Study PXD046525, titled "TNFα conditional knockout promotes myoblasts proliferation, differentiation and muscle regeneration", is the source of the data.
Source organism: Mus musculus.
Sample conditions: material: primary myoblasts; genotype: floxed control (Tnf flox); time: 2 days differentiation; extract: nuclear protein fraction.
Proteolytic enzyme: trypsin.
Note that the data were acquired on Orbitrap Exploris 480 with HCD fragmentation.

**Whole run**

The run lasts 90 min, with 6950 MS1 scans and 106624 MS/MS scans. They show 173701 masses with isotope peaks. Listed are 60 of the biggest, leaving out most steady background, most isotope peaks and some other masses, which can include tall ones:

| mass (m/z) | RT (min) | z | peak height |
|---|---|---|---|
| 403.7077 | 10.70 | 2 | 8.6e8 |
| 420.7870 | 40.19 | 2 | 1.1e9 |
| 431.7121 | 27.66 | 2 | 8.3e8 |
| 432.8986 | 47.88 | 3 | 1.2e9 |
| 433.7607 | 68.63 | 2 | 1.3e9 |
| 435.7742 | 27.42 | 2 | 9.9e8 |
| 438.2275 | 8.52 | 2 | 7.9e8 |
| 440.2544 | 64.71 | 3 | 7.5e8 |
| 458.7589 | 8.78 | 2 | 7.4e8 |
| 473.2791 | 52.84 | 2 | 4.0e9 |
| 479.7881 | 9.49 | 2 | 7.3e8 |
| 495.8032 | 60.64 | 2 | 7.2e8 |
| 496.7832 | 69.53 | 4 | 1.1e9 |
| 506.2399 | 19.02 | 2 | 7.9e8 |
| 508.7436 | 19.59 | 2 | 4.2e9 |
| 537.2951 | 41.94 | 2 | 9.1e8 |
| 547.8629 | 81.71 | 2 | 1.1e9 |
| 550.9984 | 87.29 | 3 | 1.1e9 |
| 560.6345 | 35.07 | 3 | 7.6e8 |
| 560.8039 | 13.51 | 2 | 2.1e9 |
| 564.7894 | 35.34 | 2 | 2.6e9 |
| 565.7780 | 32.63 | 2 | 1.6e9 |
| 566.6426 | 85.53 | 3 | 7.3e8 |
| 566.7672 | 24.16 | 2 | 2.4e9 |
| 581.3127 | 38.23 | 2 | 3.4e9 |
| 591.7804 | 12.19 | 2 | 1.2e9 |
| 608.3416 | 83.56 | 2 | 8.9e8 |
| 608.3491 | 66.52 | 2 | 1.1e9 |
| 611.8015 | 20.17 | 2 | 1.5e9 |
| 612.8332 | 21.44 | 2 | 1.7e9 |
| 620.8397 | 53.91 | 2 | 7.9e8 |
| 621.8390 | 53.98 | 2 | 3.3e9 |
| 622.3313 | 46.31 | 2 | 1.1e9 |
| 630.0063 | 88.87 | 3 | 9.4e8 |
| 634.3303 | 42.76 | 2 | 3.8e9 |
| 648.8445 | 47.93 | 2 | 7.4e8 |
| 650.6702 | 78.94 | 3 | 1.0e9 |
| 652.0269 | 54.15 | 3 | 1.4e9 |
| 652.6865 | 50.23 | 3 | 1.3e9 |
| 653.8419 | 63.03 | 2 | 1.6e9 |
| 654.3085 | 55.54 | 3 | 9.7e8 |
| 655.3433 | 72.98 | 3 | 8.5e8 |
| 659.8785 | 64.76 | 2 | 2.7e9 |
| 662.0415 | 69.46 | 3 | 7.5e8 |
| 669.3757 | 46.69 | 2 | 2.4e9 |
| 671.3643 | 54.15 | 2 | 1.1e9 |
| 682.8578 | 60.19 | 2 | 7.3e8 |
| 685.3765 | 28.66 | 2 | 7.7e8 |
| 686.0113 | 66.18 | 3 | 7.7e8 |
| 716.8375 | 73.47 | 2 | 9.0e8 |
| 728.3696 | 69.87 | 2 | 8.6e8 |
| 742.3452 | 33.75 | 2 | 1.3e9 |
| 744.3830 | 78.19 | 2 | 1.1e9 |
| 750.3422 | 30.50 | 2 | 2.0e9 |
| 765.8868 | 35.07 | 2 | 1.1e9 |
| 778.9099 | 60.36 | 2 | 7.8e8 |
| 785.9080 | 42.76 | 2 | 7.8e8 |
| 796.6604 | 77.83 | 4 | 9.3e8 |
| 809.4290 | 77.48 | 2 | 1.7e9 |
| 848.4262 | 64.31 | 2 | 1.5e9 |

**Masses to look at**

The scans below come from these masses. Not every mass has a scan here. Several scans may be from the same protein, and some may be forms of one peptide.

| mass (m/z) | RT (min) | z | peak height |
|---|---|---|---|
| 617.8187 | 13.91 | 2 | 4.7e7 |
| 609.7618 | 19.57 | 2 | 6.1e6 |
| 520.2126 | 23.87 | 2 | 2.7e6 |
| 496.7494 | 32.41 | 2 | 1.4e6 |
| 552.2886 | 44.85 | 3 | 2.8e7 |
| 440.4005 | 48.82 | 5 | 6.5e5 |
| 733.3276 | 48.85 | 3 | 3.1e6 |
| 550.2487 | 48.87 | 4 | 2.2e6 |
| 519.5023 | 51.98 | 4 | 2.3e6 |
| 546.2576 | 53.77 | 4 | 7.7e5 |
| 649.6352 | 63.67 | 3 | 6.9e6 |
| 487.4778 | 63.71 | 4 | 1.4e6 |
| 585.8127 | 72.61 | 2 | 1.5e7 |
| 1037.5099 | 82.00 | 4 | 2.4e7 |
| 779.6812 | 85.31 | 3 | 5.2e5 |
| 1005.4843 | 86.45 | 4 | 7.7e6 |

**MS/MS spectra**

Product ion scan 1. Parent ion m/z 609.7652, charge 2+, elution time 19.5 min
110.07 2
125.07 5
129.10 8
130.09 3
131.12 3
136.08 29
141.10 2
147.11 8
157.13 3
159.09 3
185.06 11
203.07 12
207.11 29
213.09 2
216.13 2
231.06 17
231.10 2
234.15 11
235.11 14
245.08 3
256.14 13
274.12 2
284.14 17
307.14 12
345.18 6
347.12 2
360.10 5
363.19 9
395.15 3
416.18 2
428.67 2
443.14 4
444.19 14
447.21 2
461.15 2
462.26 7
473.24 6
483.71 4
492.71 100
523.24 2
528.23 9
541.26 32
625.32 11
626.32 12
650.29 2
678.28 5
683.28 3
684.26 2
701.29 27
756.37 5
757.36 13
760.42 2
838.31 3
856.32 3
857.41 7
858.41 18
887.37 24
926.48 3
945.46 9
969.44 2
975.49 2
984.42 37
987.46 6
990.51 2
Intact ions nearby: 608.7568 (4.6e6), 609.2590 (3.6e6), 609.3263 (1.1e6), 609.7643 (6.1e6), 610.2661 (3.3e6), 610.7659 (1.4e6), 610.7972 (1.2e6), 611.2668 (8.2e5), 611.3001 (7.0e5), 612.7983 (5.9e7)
First choice: YAPWC(cam)PHC(cam)K
Certainty: firm
Runners-up: none
Protein: Protein disulfide-isomerase A5 (Pdia5, Q921X9)
Identified fragments: immonium H = 110.07; y1-H2O = 129.10; y1-NH3 = 130.09; immonium Y = 136.08; y1 = 147.11; immonium W = 159.09; a2 = 207.11; b2 = 235.11; int. PW-CO = 256.14; int. PW = 284.14; y2 = 307.14; int. WC(cam) = 347.12; int. C(cam)PH = 395.15; y6++ = 444.19; y7++ = 492.71; y4-H2O = 523.24; y8++ = 528.23; y4 = 541.26; int. PWC(cam)PH = 678.28; y5-NH3 = 684.26; y5 = 701.29; int. PWC(cam)PHC(cam) = 838.31; y6 = 887.37; y7 = 984.42

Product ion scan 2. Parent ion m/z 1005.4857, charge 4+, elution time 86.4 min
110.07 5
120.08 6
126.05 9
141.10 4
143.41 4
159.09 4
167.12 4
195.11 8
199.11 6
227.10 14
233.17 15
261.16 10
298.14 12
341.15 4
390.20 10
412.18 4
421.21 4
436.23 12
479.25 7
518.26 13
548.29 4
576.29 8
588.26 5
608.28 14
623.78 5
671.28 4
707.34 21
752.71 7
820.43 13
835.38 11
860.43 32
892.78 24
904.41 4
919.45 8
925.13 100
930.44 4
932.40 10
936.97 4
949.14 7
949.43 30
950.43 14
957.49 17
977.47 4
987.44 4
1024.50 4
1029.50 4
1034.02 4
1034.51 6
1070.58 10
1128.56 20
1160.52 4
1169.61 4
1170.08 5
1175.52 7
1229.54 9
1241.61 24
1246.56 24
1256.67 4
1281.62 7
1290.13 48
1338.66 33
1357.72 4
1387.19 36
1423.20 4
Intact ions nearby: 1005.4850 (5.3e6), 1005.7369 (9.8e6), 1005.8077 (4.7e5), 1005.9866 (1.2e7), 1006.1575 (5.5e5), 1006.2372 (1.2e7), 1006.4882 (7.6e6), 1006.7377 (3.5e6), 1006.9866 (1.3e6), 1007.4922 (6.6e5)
First choice: FIEWMQNPEAPPPPEPTWEEQQTSVLHLVGDNFR
Certainty: firm
Runners-up: none
Protein: Protein disulfide-isomerase A5 (Pdia5, Q921X9)
Identified fragments: immonium H = 110.07; immonium F = 120.08; immonium W = 159.09; int. PP-CO = 167.12; int. PP = 195.11; int. PT = 199.11; int. PE = 227.10; a2 = 233.17; b2 = 261.16; int. PEA = 298.14; int. NPE = 341.15; b3 = 390.20; int. NPEA = 412.18; int. PPPE = 421.21; y3 = 436.23; y8++ = 479.25; int. PPPPE = 518.26; a4 = 548.29; b4 = 576.29; y5 = 608.28; y19+++ = 752.71; y7 = 820.43; b6 = 835.38; y22+++ = 860.43; y23+++ = 892.78; y24+++ = 925.13; b7-NH3 = 932.40; b7 = 949.43; y8 = 957.49; y17++ = 1029.50; y9 = 1070.58; y19++ = 1128.56; b9 = 1175.52; b10-NH3 = 1229.54; y21++ = 1241.61; b10 = 1246.56; y11 = 1256.67; y22-NH3++ = 1281.62; y22++ = 1290.13; y23++ = 1338.66; y12 = 1357.72; y24++ = 1387.19

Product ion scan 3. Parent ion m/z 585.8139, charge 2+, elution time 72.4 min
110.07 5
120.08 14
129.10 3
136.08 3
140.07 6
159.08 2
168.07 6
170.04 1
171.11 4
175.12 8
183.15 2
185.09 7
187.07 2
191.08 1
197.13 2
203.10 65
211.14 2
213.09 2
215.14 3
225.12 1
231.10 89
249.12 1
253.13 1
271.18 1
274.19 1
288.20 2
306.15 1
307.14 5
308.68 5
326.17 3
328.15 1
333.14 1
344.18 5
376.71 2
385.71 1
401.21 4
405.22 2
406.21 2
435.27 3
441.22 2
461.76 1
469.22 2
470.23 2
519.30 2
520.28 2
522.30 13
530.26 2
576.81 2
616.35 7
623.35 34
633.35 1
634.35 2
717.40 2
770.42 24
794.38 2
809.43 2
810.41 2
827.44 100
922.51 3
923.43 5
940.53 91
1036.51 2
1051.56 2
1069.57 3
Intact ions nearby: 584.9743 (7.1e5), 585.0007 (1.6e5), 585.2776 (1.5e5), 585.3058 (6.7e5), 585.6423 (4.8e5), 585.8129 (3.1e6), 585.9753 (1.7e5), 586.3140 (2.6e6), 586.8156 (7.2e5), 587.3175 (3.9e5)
First choice: TELGFTSFIR
Certainty: firm
Runners-up: none
Protein: Protein disulfide-isomerase A5 (Pdia5, Q921X9)
Identified fragments: immonium F = 120.08; int. LG = 171.11; y1 = 175.12; a2 = 203.10; b2-H2O = 213.09; b2 = 231.10; int. FT = 249.12; y2-NH3 = 271.18; y2 = 288.20; int. GFT = 306.15; b3-H2O = 326.17; b3 = 344.18; y6-H2O++ = 376.71; y6++ = 385.71; b4 = 401.21; y7-H2O++ = 405.22; y3 = 435.27; y8-H2O++ = 461.76; y4 = 522.30; b5-H2O = 530.26; parent-H2O++ = 576.81; y5 = 623.35; y6 = 770.42; y7-H2O = 809.43; y7-NH3 = 810.41; y7 = 827.44; y8-H2O = 922.51; y8 = 940.53; y9-H2O = 1051.56; y9 = 1069.57

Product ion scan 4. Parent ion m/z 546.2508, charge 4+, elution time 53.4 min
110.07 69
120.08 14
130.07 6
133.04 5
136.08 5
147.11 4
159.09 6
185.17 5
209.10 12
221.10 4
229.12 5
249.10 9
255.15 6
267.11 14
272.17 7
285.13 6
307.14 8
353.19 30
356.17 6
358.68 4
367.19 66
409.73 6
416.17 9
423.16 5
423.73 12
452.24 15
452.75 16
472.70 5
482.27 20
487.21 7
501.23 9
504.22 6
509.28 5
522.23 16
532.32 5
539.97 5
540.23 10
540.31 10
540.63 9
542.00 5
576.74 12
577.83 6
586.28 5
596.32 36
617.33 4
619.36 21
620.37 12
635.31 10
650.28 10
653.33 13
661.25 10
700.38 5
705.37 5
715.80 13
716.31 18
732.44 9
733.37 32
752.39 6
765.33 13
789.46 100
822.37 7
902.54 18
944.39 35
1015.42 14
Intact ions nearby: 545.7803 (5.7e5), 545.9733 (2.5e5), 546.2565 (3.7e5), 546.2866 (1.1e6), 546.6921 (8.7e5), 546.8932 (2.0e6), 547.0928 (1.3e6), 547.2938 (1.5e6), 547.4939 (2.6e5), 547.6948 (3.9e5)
First choice: EHSSVLVMFHAPWC(cam)GHC(cam)K
Certainty: firm
Runners-up: none
Protein: Protein disulfide-isomerase A5 (Pdia5, Q921X9)
Identified fragments: immonium H = 110.07; immonium F = 120.08; immonium C(cam) = 133.04; y1 = 147.11; immonium W = 159.09; b2-H2O = 249.10; b2 = 267.11; y2 = 307.14; int. FHA = 356.17; int. MFH = 416.17; b4-H2O = 423.16; y7++ = 472.70; y4 = 501.23; b5-H2O = 522.23; b5 = 540.23; parent-NH3++++ = 542.00; y9++ = 576.74; b6-H2O = 635.31; y10++ = 650.28; b6 = 653.33; y5 = 661.25; y11++ = 715.80; b7 = 752.39; y12++ = 765.33; y7 = 944.39; y8 = 1015.42

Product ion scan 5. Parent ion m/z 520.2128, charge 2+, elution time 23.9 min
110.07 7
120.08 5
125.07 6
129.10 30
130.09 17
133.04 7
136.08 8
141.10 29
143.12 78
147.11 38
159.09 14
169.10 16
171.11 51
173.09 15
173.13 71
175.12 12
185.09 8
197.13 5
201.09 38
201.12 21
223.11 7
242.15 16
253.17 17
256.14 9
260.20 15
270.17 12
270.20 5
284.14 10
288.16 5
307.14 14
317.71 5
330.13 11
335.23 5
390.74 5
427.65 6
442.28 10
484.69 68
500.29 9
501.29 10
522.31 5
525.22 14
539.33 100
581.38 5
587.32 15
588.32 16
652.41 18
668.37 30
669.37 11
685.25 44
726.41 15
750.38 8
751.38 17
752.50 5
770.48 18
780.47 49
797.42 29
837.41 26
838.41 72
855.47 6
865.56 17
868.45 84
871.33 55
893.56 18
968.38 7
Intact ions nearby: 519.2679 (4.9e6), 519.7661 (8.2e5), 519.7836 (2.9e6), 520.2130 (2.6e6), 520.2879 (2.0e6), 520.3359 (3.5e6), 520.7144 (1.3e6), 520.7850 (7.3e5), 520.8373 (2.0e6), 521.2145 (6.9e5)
First choice: APWC(cam)SMC(cam)K
Certainty: firm
Runners-up: none
Protein: Protein disulfide-isomerase A5 (Pdia5, Q921X9)
Identified fragments: y1-H2O = 129.10; y1-NH3 = 130.09; immonium C(cam) = 133.04; a2 = 141.10; y1 = 147.11; immonium W = 159.09; b2 = 169.10; y2 = 307.14; y6-NH3++ = 427.65; y7++ = 484.69; y4 = 525.22; y5 = 685.25; y6 = 871.33; y7 = 968.38

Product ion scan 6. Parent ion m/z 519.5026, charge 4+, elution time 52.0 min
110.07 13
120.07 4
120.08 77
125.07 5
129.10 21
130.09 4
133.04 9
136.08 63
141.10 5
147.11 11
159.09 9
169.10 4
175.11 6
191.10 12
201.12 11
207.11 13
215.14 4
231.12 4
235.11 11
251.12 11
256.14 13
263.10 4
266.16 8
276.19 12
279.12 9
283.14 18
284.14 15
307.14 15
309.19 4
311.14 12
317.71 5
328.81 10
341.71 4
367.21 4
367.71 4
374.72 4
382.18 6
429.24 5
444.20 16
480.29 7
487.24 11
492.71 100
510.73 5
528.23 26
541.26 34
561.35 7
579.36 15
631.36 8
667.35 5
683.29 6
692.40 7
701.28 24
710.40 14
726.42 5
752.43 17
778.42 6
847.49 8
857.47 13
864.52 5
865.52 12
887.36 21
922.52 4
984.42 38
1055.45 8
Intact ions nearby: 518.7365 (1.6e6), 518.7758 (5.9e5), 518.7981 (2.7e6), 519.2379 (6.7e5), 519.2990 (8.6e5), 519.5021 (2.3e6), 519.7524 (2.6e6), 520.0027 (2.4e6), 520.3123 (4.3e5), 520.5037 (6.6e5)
Relative to scan 1, this peptide measures about 856.47 Da heavier. Shared peaks include that scan's y1, y2, y4, y5, y6, y7, y7++ and y8++.
First choice: KHTLVMFYAPWC(cam)PHC(cam)K
Certainty: firm
Runners-up: none
Protein: Protein disulfide-isomerase A5 (Pdia5, Q921X9)
Identified fragments: immonium H = 110.07; immonium F = 120.08; b2-NH3++ = 125.07; y1-H2O = 129.10; y1-NH3 = 130.09; immonium C(cam) = 133.04; immonium Y = 136.08; int. AP-CO = 141.10; y1 = 147.11; immonium W = 159.09; int. AP = 169.10; int. YA-CO = 207.11; int. TL = 215.14; int. YA = 235.11; int. MF-CO = 251.12; int. PW-CO = 256.14; b2 = 266.16; int. MF = 279.12; int. FY-CO = 283.14; int. PW = 284.14; y2 = 307.14; int. FY = 311.14; y7+++ = 328.81; b3 = 367.21; int. FYA = 382.18; b7++ = 429.24; y3 = 444.20; b4 = 480.29; y7++ = 492.71; y8++ = 528.23; y4 = 541.26; b5-H2O = 561.35; b5 = 579.36; y10++ = 683.29; b6-H2O = 692.40; y5 = 701.28; b6 = 710.40; b7 = 857.47; y6 = 887.36; y7 = 984.42; y8 = 1055.45

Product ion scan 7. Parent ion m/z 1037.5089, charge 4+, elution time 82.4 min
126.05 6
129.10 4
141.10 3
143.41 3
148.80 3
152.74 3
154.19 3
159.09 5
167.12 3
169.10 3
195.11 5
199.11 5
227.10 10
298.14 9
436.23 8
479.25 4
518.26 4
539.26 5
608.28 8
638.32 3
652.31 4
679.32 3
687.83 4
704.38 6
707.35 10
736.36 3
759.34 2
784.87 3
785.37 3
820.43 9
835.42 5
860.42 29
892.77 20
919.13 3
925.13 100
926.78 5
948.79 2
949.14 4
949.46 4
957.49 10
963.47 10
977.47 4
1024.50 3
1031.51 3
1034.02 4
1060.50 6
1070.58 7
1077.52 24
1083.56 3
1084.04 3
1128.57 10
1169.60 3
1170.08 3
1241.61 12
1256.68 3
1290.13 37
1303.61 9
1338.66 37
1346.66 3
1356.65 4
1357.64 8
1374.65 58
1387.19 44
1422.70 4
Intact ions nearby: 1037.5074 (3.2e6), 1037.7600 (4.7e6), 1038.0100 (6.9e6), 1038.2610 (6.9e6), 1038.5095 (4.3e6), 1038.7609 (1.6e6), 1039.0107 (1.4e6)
Against scan 2, the neutral mass is about 128.09 Da heavier. The peaks in common include scan 2's y19++, y21++, y22++, y22+++, y23++, y23+++, y24++ and y24+++. Moved by the same mass: that scan's b4 to 704.38 (b5 here), b6 to 963.47 (b7 here), b7 to 1077.52 (b8 here), b9 to 1303.61 (b10 here), b10 to 1374.65 (b11 here).
First choice: KFIEWMQNPEAPPPPEPTWEEQQTSVLHLVGDNFR
Certainty: firm
Runners-up: none
Protein: Protein disulfide-isomerase A5 (Pdia5, Q921X9)
Identified fragments: int. AP-CO = 141.10; immonium W = 159.09; int. PP-CO = 167.12; int. AP = 169.10; int. PP = 195.11; int. PT = 199.11; int. PE = 227.10; int. PEA = 298.14; y3 = 436.23; y8++ = 479.25; int. PPPPE = 518.26; b8++ = 539.26; y5 = 608.28; b10++ = 652.31; b11-NH3++ = 679.32; b11++ = 687.83; b5 = 704.38; y6 = 707.35; b12++ = 736.36; y7 = 820.43; b6 = 835.42; y22+++ = 860.42; y23+++ = 892.77; y24+++ = 925.13; y8 = 957.49; b7 = 963.47; b8-NH3 = 1060.50; y9 = 1070.58; b8 = 1077.52; y19++ = 1128.57; y21++ = 1241.61; y11 = 1256.68; y22++ = 1290.13; b10 = 1303.61; y23++ = 1338.66; a11 = 1346.66; b11-H2O = 1356.65; b11 = 1374.65; y24++ = 1387.19; y25++ = 1422.70

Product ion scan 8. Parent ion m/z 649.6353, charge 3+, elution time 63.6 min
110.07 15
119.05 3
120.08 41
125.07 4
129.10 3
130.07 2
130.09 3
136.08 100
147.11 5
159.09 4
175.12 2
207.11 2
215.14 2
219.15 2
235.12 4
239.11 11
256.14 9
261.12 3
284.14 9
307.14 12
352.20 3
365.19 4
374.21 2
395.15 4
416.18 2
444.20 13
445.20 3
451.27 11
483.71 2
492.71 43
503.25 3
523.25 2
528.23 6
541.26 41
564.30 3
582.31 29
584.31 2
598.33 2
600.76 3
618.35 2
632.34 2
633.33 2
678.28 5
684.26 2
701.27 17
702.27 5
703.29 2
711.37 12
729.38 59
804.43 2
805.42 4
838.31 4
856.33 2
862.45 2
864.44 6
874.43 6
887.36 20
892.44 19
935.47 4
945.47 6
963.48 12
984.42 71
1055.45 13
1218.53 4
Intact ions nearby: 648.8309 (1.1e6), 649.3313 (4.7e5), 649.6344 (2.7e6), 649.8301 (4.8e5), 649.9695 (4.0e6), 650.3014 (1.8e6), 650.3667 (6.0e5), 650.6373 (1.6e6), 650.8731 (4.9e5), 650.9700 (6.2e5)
Relative to scan 6, this peptide measures about 128.10 Da lighter. Shared peaks include that scan's y2, y3, y4, y6, y7, y7++, y8 and y8++. Shifted by that mass: scan 6's b3 to 239.11 (b2 here), b4 to 352.20 (b3 here), b5 to 451.27 (b4 here), b6 to 582.31 (b5 here), b7 to 729.38 (b6 here).
First choice: HTLVMFYAPWC(cam)PHC(cam)K
Certainty: firm
Runners-up: none
Protein: Protein disulfide-isomerase A5 (Pdia5, Q921X9)
Identified fragments: immonium H = 110.07; immonium F = 120.08; y1-H2O = 129.10; y1-NH3 = 130.09; immonium Y = 136.08; y1 = 147.11; immonium W = 159.09; int. TL = 215.14; int. PH = 235.12; b2 = 239.11; int. PW-CO = 256.14; int. PW = 284.14; y2 = 307.14; b3 = 352.20; b6++ = 365.19; y3 = 444.20; b4 = 451.27; y7++ = 492.71; y4-H2O = 523.25; y8++ = 528.23; y4 = 541.26; b5-H2O = 564.30; b5 = 582.31; int. PWC(cam)PH = 678.28; y5-NH3 = 684.26; b6-H2O = 711.37; b6 = 729.38; int. PWC(cam)PHC(cam) = 838.31; a7 = 864.44; b7-H2O = 874.43; y6 = 887.36; b7 = 892.44; b8-H2O = 945.47; b8 = 963.48; y7 = 984.42; y8 = 1055.45; y9 = 1218.53

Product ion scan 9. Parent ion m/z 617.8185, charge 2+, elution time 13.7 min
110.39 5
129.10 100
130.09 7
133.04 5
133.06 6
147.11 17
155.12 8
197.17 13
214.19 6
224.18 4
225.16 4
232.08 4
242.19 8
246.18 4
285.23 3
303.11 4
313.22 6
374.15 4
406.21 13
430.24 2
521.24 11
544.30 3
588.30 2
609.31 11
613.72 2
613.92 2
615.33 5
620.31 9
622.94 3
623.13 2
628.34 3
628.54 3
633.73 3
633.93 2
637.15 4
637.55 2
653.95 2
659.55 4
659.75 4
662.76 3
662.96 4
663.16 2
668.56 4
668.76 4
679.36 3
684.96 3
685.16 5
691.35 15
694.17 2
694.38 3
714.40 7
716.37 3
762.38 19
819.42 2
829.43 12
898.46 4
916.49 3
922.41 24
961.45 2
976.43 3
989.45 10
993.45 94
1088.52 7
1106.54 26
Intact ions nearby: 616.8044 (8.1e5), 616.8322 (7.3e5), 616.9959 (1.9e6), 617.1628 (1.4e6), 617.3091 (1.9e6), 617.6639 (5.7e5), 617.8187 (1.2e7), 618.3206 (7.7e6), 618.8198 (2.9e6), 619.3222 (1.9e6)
First choice: KIAC(cam)AAVDC(cam)VK
Certainty: firm
Runners-up: none
Protein: Protein disulfide-isomerase A5 (Pdia5, Q921X9)
Identified fragments: y1-H2O = 129.10; y1-NH3 = 130.09; immonium C(cam) = 133.04; y1 = 147.11; a2 = 214.19; b2-H2O = 224.18; b2-NH3 = 225.16; int. AC(cam) = 232.08; b2 = 242.19; y2 = 246.18; a3 = 285.23; int. AC(cam)A = 303.11; b3 = 313.22; int. AC(cam)AA = 374.15; y3 = 406.21; y4 = 521.24; b5 = 544.30; parent-NH3++ = 609.31; b6 = 615.33; y5 = 620.31; y6 = 691.35; b7 = 714.40; y7 = 762.38; b8 = 829.43; y8 = 922.41; y9-NH3 = 976.43; b9 = 989.45; y9 = 993.45; b10 = 1088.52; y10 = 1106.54

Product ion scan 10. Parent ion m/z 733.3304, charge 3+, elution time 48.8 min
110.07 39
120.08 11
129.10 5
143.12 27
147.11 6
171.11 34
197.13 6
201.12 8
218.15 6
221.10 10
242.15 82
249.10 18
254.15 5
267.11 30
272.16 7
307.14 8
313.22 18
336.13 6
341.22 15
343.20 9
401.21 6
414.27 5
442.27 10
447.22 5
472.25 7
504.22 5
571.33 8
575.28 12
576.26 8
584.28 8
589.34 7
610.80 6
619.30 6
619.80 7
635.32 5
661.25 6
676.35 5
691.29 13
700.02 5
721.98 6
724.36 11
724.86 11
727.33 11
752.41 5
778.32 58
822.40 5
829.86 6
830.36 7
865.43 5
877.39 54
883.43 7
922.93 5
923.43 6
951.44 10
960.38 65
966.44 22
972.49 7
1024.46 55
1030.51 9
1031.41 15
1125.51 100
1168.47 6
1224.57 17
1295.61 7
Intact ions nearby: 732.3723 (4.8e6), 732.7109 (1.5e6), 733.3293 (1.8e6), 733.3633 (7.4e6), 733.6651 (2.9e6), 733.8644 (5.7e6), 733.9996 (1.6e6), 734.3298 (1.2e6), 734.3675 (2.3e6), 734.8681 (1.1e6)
Against scan 4, this peptide measures about 16.00 Da heavier. Shared peaks include that scan's b2, y1, y2 and y5. Shifted by that mass: that scan's y7 to 960.38, y8 to 1031.41.
First choice: EHSSVLVMFHAPW(ox)C(cam)GHC(cam)K
Certainty: good
Runners-up: EHSSVLVMFHAP(ox)WC(cam)GHC(cam)K (speculative)
Protein: Protein disulfide-isomerase A5 (Pdia5, Q921X9)
Identified fragments (top candidate): immonium H = 110.07; immonium F = 120.08; y1-H2O = 129.10; y1 = 147.11; b2-H2O = 249.10; b2 = 267.11; y2 = 307.14; b3-H2O = 336.13; b10-H2O++ = 575.28; b10++ = 584.28; b11-H2O++ = 610.80; b11++ = 619.80; b6-H2O = 635.32; y5 = 661.25; parent-H2O+++ = 727.33; b7 = 752.41; y13++ = 829.86; y13++ iso1 = 830.36; b8-H2O = 865.43; b8 = 883.43; y15++ = 922.93; y15++ iso1 = 923.43; y7 = 960.38; y16++ = 966.44; b9 = 1030.51; y8 = 1031.41; y9 = 1168.47
Likely interfering peptide: GLAVTFVSDENDAK, charge 2, m/z 733.36; its peaks: b2 = 171.11; y2 = 218.15; b3 = 242.15; b4 = 341.22; b5 = 442.27; y4 = 447.22; y5 = 576.26; b6 = 589.34; y6 = 691.29; y7 = 778.32; y8 = 877.39; y9 = 1024.46; y10 = 1125.51; y11 = 1224.57; y12 = 1295.61

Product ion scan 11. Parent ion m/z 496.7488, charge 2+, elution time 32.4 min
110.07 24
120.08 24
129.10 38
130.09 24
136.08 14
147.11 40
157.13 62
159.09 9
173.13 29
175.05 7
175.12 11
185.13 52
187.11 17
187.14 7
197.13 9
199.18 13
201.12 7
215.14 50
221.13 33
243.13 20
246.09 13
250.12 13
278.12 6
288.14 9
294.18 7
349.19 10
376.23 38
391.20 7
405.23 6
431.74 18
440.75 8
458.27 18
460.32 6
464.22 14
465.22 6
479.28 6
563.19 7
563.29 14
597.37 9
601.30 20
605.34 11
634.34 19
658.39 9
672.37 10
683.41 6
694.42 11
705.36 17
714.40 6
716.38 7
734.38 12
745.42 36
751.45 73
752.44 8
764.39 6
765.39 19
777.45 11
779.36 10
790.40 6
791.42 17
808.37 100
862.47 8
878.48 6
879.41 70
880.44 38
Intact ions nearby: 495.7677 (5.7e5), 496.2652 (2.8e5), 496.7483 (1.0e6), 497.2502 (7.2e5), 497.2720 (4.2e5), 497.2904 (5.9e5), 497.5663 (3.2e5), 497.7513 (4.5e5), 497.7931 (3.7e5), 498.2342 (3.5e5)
First choice: IACAAVDCVK
Certainty: firm
Runners-up: none
Protein: Protein disulfide-isomerase A5 (Pdia5, Q921X9)
Identified fragments: y1-H2O = 129.10; y1-NH3 = 130.09; y1 = 147.11; a2 = 157.13; b2 = 185.13; int. ACA = 246.09; b3 = 288.14; y3 = 349.19; y4 = 464.22; y5 = 563.29; y7 = 705.36; y8 = 808.37; y9 = 879.41

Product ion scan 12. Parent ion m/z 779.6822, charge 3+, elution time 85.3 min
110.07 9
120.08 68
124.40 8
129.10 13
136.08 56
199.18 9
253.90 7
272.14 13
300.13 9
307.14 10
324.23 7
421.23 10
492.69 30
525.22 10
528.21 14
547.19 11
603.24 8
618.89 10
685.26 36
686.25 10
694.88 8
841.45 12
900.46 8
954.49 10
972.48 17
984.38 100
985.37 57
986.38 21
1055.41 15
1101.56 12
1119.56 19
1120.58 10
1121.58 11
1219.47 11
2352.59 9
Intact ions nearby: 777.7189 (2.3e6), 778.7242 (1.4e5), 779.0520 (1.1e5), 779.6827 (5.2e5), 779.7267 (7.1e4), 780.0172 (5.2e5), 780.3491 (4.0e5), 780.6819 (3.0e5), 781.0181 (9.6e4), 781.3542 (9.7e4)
First choice: EEKPLLMMFYAPWC(cam)SM(ox)C(cam)K
Certainty: tentative
Runners-up: EEKPLLMMFYAPW(ox)C(cam)SMC(cam)K (tentative)
Protein: Protein disulfide-isomerase A5 (Pdia5, Q921X9)
Identified fragments (top candidate): immonium F = 120.08; y1-H2O = 129.10; immonium Y = 136.08; y2 = 307.14; int. PLL = 324.23; b7++ = 421.23; y7++ = 492.69; y8++ = 528.21; b7 = 841.45; b8-H2O = 954.49; b8 = 972.48; y7 = 984.38; y8 = 1055.41; b9-H2O = 1101.56; b9 = 1119.56

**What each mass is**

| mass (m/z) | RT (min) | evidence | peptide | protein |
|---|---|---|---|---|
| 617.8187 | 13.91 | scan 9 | KIAC(cam)AAVDC(cam)VK | Pdia5 |
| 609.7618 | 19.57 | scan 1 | YAPWC(cam)PHC(cam)K | Pdia5 |
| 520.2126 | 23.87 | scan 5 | APWC(cam)SMC(cam)K | Pdia5 |
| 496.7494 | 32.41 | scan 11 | IACAAVDCVK | Pdia5 |
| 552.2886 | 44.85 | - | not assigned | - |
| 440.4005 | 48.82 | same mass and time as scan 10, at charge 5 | EHSSVLVMFHAPW(ox)C(cam)GHC(cam)K (site uncertain) | Pdia5 |
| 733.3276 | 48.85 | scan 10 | EHSSVLVMFHAPW(ox)C(cam)GHC(cam)K (site uncertain) | Pdia5 |
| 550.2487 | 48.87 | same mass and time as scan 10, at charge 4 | EHSSVLVMFHAPW(ox)C(cam)GHC(cam)K (site uncertain) | Pdia5 |
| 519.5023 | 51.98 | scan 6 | KHTLVMFYAPWC(cam)PHC(cam)K | Pdia5 |
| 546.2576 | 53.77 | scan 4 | EHSSVLVMFHAPWC(cam)GHC(cam)K | Pdia5 |
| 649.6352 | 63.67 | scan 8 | HTLVMFYAPWC(cam)PHC(cam)K | Pdia5 |
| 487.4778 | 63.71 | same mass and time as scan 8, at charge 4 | HTLVMFYAPWC(cam)PHC(cam)K | Pdia5 |
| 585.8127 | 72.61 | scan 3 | TELGFTSFIR | Pdia5 |
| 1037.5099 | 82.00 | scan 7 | KFIEWMQNPEAPPPPEPTWEEQQTSVLHLVGDNFR | Pdia5 |
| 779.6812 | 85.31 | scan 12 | EEKPLLMMFYAPWC(cam)SM(ox)C(cam)K (site uncertain) | Pdia5 |
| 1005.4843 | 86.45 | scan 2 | FIEWMQNPEAPPPPEPTWEEQQTSVLHLVGDNFR | Pdia5 |

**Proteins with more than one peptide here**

- Scans 1, 2, 3, 4, 5, 6, 7, 8, 9, 10, 11 and 12: 11 peptides of Protein disulfide-isomerase A5 (Pdia5, Q921X9). These scans cover residues 167-184, 290-307, 372-406, 413-428, 446-456 and 491-500 of its 517 residues.